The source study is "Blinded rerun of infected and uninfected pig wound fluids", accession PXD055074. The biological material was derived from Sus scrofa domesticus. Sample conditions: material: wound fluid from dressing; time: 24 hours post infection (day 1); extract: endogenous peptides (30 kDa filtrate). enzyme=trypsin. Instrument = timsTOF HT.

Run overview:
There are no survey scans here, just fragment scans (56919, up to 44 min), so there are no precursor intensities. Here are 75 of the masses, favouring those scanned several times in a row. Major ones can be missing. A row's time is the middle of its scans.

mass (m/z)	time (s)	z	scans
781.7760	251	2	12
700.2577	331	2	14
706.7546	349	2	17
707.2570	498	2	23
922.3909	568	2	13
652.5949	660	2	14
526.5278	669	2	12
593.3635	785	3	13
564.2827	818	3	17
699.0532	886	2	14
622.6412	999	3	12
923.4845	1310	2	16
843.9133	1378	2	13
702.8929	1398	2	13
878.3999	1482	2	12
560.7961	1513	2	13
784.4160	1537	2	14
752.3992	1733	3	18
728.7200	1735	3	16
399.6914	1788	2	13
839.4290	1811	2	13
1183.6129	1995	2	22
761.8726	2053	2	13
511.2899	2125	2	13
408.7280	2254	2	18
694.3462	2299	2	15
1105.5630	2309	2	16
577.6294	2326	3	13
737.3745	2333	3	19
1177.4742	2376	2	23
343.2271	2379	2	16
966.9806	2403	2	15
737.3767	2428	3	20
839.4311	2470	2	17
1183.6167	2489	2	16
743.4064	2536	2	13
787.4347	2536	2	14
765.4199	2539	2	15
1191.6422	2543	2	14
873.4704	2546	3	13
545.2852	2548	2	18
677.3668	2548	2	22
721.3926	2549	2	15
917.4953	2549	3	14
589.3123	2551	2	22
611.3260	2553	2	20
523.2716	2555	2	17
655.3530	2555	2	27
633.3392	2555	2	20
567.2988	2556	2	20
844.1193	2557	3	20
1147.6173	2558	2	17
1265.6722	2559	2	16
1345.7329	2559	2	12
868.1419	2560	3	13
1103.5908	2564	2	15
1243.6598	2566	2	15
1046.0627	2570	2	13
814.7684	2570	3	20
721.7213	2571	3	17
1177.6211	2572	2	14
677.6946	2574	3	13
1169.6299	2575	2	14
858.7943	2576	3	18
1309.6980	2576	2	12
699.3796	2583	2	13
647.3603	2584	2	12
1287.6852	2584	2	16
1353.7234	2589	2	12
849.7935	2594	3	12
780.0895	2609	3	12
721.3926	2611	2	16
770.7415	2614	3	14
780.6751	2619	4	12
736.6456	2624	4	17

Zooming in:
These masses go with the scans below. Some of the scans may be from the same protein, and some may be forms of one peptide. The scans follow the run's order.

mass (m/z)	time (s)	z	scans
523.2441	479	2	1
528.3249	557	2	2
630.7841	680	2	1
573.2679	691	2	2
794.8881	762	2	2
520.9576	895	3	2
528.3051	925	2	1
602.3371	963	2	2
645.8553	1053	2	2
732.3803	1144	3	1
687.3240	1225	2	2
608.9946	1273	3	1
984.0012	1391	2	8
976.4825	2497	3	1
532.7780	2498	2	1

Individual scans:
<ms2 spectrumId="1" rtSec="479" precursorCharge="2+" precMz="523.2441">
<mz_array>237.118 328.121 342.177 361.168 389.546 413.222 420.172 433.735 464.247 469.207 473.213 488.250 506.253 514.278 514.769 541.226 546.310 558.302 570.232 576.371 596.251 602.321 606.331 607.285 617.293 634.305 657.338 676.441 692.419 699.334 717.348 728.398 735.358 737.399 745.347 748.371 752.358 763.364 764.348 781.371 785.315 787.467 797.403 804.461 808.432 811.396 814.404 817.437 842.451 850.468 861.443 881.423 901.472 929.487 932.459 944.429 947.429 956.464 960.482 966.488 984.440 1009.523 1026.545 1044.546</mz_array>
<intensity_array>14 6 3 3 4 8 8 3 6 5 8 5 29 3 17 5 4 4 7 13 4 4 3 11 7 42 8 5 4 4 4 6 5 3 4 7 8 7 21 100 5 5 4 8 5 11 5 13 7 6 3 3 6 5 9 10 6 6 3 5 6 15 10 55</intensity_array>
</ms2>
Explained peaks: 781.371 (y6) | 634.305 (y5) | 764.348 (y6-17) | 944.429 (y7) | 752.358 (b6-18) | 763.364 (y6-18) | 541.226 (b4)
Match: TYFEKTQE [0.95]

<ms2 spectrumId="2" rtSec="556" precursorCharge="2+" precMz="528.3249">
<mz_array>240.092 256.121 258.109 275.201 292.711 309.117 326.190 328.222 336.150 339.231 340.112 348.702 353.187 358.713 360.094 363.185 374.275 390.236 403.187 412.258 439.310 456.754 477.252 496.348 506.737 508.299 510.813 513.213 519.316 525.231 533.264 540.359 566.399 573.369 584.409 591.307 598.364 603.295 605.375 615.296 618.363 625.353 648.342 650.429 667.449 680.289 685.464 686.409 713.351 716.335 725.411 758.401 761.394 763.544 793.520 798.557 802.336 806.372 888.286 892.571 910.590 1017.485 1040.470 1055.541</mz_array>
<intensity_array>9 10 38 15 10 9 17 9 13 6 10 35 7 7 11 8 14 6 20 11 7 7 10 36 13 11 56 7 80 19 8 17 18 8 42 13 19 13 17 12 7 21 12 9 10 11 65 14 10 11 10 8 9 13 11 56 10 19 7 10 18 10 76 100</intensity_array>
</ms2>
Explained peaks: 519.316 (prec-18(2+)) | 685.464 (y6) | 798.557 (y7) | 584.409 (y5) | 258.109 (b2) | 374.275 (y3) | 292.711 (y5(2+)) | 667.449 (y6-18) | 353.187 (b3-18)
Match: EQLTPLVKK [0.95]

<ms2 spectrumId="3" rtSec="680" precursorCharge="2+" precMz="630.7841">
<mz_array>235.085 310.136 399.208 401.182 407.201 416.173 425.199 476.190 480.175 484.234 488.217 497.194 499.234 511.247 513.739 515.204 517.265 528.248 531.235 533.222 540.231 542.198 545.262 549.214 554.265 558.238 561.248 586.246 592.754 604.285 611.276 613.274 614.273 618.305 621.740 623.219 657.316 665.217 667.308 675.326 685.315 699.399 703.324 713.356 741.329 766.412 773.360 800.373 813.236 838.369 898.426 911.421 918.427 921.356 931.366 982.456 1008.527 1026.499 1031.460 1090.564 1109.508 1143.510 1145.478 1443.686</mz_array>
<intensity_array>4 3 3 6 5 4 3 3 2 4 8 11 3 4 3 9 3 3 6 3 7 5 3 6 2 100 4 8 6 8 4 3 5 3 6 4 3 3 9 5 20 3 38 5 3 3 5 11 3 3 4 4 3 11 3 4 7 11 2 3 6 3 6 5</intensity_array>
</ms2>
Explained peaks: 558.238 (y5) | 703.324 (b8) | 685.315 (b8-18) | 800.373 (b9) | 515.204 (b6-18) | 540.231 (y5-18) | 1109.508 (b12-18) | 614.273 (b7-18) | 675.326 (a8) | 611.276 (y6-18) | 533.222 (b6) | 425.199 (int PPET) | 1031.460 (y10)
Match: SAASSEVAPPETD [0.80]

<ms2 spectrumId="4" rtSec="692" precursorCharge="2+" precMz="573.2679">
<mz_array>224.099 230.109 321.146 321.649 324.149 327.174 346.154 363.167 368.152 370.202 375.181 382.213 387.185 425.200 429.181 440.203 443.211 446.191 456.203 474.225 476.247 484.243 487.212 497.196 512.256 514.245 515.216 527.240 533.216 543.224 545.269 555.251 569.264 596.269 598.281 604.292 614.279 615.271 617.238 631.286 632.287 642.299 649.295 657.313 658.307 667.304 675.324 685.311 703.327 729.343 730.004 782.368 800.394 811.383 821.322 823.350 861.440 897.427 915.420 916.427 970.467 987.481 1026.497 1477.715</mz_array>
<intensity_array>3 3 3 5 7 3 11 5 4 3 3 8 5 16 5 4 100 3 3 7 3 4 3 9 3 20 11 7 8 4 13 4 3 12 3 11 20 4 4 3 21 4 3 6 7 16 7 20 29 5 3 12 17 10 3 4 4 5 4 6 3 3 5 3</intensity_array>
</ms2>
Explained peaks: 443.211 (y4) | 703.327 (b8) | 632.287 (b7) | 514.245 (y5) | 685.311 (b8-18) | 614.279 (b7-18) | 800.394 (b9) | 425.200 (y4-18) | 782.368 (b9-18) | 604.292 (a7) | 515.216 (b6-18) | 346.154 (y3) | 811.383 (y8-18) | 533.216 (b6) | 675.324 (a8) | 916.427 (y9) | 897.427 (b10) | 387.185 (int SEVA) | 230.109 (b3) | 987.481 (y10)
Match: SAASSEVAPPET [0.99]

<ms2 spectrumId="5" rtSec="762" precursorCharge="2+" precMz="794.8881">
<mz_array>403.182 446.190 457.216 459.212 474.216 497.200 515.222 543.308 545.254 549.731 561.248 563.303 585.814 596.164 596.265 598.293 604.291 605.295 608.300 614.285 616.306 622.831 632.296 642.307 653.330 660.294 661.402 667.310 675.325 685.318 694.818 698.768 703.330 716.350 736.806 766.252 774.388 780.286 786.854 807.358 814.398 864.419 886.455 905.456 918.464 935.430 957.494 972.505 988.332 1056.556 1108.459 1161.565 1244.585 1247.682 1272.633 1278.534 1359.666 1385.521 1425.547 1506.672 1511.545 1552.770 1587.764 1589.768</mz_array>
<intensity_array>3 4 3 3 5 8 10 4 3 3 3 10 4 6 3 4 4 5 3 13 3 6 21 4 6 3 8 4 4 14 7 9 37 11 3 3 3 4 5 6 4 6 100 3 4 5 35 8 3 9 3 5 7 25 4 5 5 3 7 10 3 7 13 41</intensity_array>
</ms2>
Compared with scan 4, this peptide measures about 443.24 Da heavier. Shared peaks include scan 4's b7 and b8. Shifted by that mass: that scan's y4 to 886.455 (y8 here), y5 to 957.494 (y9 here), y9 to 1359.666 (y13 here).
Explained peaks: 886.455 (y8) | 703.330 (b8) | 957.494 (y9) | 632.296 (b7) | 685.318 (b8-18) | 614.285 (b7-18) | 563.303 (y5) | 1056.556 (y10) | 1359.666 (y13) | 604.291 (a7) | 1272.633 (y12) | 675.325 (y6-17) | 459.212 (int ETDI) | 403.182 (int SSEV)
Match: SAASSEVAPPETDISK [0.90]

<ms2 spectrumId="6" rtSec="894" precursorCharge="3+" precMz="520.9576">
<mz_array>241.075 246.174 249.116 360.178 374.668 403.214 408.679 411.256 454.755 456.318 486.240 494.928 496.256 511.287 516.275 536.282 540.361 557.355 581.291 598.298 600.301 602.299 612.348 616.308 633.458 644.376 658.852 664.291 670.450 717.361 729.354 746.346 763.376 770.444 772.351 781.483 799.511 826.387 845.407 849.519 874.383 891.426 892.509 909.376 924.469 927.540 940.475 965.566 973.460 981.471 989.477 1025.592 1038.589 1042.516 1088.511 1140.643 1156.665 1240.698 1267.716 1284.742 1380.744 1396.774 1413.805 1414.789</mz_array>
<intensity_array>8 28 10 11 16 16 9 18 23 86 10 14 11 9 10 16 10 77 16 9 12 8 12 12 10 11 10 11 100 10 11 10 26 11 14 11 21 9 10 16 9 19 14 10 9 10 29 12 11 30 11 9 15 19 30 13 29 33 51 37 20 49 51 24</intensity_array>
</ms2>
Explained peaks: 670.450 (y6) | 456.318 (y4) | 557.355 (y5) | 1267.716 (y11-17) | 1413.805 (y12) | 1396.774 (b12-18) | 1284.742 (y11) | 1088.511 (b9-17) | 1156.665 (y10) | 763.376 (b6) | 891.426 (b7) | 1038.589 (y9-17) | 616.308 (b5-18) | 781.483 (y7-17) | 746.346 (b6-17) | 927.540 (y8) | 874.383 (b7-17)
Match: FEKTQEQLTPLVK [0.99]

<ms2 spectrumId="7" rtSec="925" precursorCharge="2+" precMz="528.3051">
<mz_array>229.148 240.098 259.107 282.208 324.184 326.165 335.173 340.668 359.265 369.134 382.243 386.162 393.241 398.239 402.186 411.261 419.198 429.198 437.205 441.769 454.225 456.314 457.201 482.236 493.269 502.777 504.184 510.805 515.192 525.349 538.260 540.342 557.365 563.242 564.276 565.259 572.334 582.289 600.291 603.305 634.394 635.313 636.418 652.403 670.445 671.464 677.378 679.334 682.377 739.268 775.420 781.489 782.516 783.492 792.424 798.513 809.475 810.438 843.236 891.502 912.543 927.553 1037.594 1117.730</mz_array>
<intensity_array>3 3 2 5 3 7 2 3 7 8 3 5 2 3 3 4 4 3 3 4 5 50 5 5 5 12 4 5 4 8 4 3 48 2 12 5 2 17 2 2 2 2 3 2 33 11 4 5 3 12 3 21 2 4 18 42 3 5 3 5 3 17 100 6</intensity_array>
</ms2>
Relative to scan 6, this peptide measures about 505.26 Da lighter. Shared peaks include that scan's y4, y5, y6 and y8. Moved by the same mass: scan 6's b7 to 386.162 (b3 here).
Explained peaks: 456.314 (y4) | 557.365 (y5) | 798.513 (y7) | 670.445 (y6) | 781.489 (y7-17) | 792.424 (b7-18) | 582.289 (b5-18) | 927.553 (y8) | 369.134 (b3-17) | 359.265 (y3) | 386.162 (b3) | 810.438 (b7) | 679.334 (b6-18) | 891.502 (b8-18) | 411.261 (int TPLV) | 540.342 (y5-17) | 240.098 (b2-18) | 600.291 (b5)
Match: QEQLTPLVK [0.99]

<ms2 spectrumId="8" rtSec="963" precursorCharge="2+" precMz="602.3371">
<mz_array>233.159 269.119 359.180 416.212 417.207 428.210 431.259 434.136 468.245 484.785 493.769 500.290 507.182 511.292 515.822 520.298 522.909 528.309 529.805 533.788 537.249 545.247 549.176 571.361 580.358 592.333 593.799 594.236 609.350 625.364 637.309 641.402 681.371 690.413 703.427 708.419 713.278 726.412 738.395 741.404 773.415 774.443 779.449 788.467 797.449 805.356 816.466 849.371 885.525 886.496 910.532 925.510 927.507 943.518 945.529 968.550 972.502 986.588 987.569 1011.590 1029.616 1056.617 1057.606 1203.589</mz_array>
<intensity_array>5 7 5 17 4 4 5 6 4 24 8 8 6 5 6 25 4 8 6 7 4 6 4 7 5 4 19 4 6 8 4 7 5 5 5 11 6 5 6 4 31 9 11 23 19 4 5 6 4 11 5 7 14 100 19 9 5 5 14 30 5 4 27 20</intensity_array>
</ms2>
Explained peaks: 943.518 (y9) | 773.415 (y7) | 1057.606 (b10) | 520.298 (b10-18(2+)) | 484.785 (b9-18(2+)) | 788.467 (b7) | 416.212 (y4) | 886.496 (y8) | 968.550 (b9-18) | 925.510 (y9-18) | 1029.616 (a10) | 431.259 (b4) | 1056.617 (y10) | 885.525 (b8)
Match: FIGLKTQPTAQ [0.99]

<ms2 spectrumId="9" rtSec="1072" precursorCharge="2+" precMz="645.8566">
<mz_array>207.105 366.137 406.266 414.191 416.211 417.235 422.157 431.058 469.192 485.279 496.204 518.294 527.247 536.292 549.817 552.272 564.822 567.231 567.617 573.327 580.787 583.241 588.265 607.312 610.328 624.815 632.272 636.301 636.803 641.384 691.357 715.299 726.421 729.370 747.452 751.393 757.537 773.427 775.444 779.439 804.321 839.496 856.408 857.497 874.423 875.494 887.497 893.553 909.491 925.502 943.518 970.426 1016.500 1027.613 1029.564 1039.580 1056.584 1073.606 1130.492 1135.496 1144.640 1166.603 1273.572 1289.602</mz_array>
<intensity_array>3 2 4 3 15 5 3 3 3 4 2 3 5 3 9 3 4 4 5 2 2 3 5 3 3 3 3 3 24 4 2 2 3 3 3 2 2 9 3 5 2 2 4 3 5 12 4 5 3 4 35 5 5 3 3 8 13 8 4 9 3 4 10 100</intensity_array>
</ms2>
Relative to scan 8, this peptide measures about 87.04 Da heavier. Recurring here: scan 8's y4, y7 and y9. Moved by the same mass: scan 8's b4 to 518.294 (b5 here), b7 to 875.494 (b8 here), b10 to 1144.640 (b11 here).
Explained peaks: 943.518 (y9) | 416.211 (y4) | 1056.584 (y10) | 875.494 (b8) | 773.427 (y7) | 1039.580 (y10-17) | 1073.606 (b10) | 527.247 (y5-17) | 925.502 (y9-18) | 518.294 (b5) | 857.497 (b8-18) | 747.452 (b7) | 1144.640 (b11)
Match: SFIGLKTQPTAQ [0.99]

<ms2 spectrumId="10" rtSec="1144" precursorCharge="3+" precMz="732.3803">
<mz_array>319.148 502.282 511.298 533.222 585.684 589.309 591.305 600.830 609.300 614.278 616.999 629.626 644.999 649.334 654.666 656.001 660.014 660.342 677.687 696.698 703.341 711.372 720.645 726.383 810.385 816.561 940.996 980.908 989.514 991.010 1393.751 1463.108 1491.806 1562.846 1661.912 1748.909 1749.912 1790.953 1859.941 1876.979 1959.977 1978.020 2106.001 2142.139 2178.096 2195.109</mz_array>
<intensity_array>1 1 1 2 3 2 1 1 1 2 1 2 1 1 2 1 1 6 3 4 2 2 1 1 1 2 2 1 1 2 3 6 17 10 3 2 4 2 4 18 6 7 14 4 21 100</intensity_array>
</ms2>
Explained peaks: 1491.806 (y14) | 1562.846 (y15) | 1859.941 (b19-18) | 1661.912 (y16) | 614.278 (b7-18) | 533.222 (b6) | 1790.953 (y17) | 511.298 (y5)
Match: SAASSEVAPPETDISKLPPAAR as its M+1 isotope [0.60]

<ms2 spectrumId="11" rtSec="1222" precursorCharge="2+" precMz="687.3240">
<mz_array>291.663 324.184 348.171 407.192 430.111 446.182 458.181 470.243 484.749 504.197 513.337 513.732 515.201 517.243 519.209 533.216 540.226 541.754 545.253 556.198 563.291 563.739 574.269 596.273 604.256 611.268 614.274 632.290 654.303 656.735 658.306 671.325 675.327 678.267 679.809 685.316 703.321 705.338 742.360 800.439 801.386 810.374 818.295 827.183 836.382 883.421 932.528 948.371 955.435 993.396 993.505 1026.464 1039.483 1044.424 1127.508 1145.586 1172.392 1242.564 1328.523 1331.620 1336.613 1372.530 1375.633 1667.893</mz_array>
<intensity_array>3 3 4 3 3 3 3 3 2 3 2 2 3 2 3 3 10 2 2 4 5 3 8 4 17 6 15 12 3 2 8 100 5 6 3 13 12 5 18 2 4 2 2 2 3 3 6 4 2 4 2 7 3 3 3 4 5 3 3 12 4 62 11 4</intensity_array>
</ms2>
Relative to scan 5, the neutral mass is about 215.13 Da lighter. The peaks in common include scan 5's b7 and b8. Moved by the same mass: that scan's y5 to 348.171 (y3 here), y8 to 671.325 (y6 here), y9 to 742.360 (y7 here).
Explained peaks: 671.325 (y6) | 742.360 (y7) | 614.274 (b7-18) | 685.316 (b8-18) | 703.321 (b8) | 632.290 (b7) | 540.226 (int PPETD) | 574.269 (y5) | 1026.464 (b11) | 675.327 (a8) | 348.171 (y3) | 515.201 (b6-18) | 533.216 (b6) | 1127.508 (b12) | 1242.564 (b13) | 1039.483 (y10-18)
Match: SAASSEVAPPETDI [0.99]

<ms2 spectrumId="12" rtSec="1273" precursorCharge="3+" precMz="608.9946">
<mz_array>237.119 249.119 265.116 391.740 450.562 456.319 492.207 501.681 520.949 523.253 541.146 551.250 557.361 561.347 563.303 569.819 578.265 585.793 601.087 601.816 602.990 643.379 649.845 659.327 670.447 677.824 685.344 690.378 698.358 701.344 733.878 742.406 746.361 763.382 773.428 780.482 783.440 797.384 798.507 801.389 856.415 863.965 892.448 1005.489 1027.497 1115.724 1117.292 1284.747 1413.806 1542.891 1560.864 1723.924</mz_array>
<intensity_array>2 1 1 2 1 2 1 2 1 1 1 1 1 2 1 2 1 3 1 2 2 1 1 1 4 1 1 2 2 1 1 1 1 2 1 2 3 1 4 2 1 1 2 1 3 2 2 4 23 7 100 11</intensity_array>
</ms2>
Compared with scan 6, the neutral mass is about 264.11 Da heavier. Shared peaks include that scan's y4, y5, y6, y11 and y12.
Explained peaks: 1560.864 (y13) | 1413.806 (y12) | 1723.924 (y14) | 798.507 (y7) | 1284.747 (y11) | 670.447 (y6) | 237.119 (a2) | 456.319 (y4) | 569.819 (y10-18(2+)) | 602.990 (prec-18(3+)) | 557.361 (y5) | 578.265 (b9(2+)) | 685.344 (b11(2+)) | 265.116 (b2)
Match: TYFEKTQEQLTPLVK [0.99]

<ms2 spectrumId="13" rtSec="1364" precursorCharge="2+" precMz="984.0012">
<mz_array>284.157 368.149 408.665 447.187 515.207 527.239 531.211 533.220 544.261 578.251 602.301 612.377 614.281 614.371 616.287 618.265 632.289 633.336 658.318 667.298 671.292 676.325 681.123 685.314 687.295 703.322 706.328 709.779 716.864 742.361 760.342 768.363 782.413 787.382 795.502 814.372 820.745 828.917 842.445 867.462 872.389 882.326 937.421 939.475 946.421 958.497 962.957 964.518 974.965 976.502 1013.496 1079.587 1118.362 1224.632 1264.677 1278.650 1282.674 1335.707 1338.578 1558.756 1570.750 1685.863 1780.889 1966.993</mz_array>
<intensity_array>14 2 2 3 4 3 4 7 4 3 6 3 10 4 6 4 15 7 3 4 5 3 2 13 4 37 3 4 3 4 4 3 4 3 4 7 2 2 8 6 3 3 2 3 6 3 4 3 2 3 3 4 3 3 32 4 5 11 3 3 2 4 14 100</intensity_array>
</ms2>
Relative to scan 5, this peptide measures about 378.23 Da heavier. The peaks in common include that scan's b7 and b8. Shifted by that mass: scan 5's y8 to 1264.677 (y12 here), y9 to 1335.707 (y13 here).
Explained peaks: 1966.993 (prec) | 703.322 (b8) | 1264.677 (y12) | 632.289 (b7) | 1780.889 (b18) | 284.157 (y3) | 685.314 (b8-18) | 1335.707 (y13) | 614.281 (b7-18) | 533.220 (b6) | 782.413 (y15(2+)) | 515.207 (b6-18) | 939.475 (b19(2+)) | 612.377 (y6) | 1570.750 (b16)
Match: SAASSEVAPPETDISKLPPA [0.90]

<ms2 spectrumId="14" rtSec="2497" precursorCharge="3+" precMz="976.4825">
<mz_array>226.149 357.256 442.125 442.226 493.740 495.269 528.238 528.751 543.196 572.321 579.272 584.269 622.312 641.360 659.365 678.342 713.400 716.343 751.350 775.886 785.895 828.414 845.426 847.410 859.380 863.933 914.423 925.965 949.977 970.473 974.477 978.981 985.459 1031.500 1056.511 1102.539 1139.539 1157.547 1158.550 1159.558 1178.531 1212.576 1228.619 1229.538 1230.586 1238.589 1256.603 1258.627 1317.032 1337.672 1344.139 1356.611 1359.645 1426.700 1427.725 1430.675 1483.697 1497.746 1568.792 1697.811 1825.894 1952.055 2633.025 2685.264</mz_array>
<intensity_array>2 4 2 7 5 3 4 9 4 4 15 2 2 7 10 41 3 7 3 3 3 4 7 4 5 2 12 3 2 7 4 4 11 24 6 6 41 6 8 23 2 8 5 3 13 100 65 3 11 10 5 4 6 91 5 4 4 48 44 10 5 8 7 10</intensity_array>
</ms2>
Explained peaks: 1238.589 (b12-18) | 1426.700 (b14) | 1256.603 (b12) | 1497.746 (b15) | 1568.792 (b16) | 1139.539 (b11-18) | 678.342 (b13(2+)) | 1031.500 (y10) | 1159.558 (y12) | 579.272 (b11(2+)) | 1230.586 (y13) | 914.423 (b8) | 985.459 (b9) | 1337.672 (b13-18) | 1697.811 (b17) | 659.365 (y6) | 528.751 (b10(2+)) | 1212.576 (y13-18) | 1158.550 (b11 13C) | 970.473 (prec-18(3+)) | 845.426 (y8) | 641.360 (y6-18) | 1056.511 (b10) | 1102.539 (y11) | 1157.547 (b11) | 1359.645 (y14) | 1228.619 (a12) | 1825.894 (b19) | 1430.675 (y15) | 357.256 (y3) | 1483.697 (y16-18) | 974.477 (y9) | 828.414 (y8-17) | 775.886 (b16-18(2+)) | 751.350 (y16(2+)) | 1178.531 (b25(2+))
Match: [+42.0106]-SAEREVAEAATVVAAAEAGAGEDASSQLPK [0.99]

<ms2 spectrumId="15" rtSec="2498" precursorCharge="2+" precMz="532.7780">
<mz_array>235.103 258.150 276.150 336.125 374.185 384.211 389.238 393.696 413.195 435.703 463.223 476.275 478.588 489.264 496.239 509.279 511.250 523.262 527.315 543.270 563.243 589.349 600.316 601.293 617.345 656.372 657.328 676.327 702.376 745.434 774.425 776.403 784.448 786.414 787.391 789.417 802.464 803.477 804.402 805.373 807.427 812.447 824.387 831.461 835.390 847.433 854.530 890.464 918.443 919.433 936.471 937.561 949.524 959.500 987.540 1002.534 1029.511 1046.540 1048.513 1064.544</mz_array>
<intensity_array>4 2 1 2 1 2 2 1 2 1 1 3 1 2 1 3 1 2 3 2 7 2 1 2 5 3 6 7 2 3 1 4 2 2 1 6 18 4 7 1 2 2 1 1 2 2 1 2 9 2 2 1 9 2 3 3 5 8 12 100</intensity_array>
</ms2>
Explained peaks: 802.464 (y7) | 949.524 (y8) | 918.443 (b8) | 676.327 (b6) | 563.243 (b5) | 789.417 (b7) | 617.345 (y5) | 235.103 (a2) | 745.434 (y6) | 389.238 (y3) | 258.150 (y2-18) | 784.448 (y7-18) | 276.150 (y2) | 600.316 (y5-17)
Match: DFGKDLIEK [0.99]

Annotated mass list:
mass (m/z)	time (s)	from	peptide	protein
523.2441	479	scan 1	TYFEKTQE	APOA2
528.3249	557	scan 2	EQLTPLVKK	APOA2
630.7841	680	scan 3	SAASSEVAPPETD (uncertain)	15 kDa protein B-like (A0A8D1TIM7), if the peptide is right
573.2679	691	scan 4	SAASSEVAPPET	15 kDa protein B-like (A0A8D1TIM7)
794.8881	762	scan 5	SAASSEVAPPETDISK	15 kDa protein B-like (A0A8D1TIM7)
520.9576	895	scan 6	FEKTQEQLTPLVK	APOA2
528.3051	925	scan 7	QEQLTPLVK	APOA2
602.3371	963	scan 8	FIGLKTQPTAQ	APOA2
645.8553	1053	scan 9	SFIGLKTQPTAQ	APOA2
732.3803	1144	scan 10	SAASSEVAPPETDISKLPPAAR as its M+1 isotope (uncertain)	15 kDa protein B-like (A0A8D1TIM7), if the peptide is right
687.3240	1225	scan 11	SAASSEVAPPETDI	15 kDa protein B-like (A0A8D1TIM7)
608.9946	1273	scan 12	TYFEKTQEQLTPLVK	APOA2
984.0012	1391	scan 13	SAASSEVAPPETDISKLPPA	15 kDa protein B-like (A0A8D1TIM7)
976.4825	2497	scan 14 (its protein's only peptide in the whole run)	[+42.0106]-SAEREVAEAATVVAAAEAGAGEDASSQLPK	VAT1 (rests on one peptide)
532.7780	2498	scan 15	DFGKDLIEK	APOA2

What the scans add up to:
- Scans 1, 2, 6, 7, 8, 9, 12 and 15: 8 peptides of Apolipoprotein A-II (APOA2, A0A4X1VK69). These scans cover residues 43-51, 63-78 and 89-100 of its 100 residues.
- Scans 4, 5, 11 and 13: 4 peptides of 15 kDa protein B-like (A0A8D1TIM7). These scans cover residues 138-157 of its 177 residues. Scans 3 and 10 may belong here too.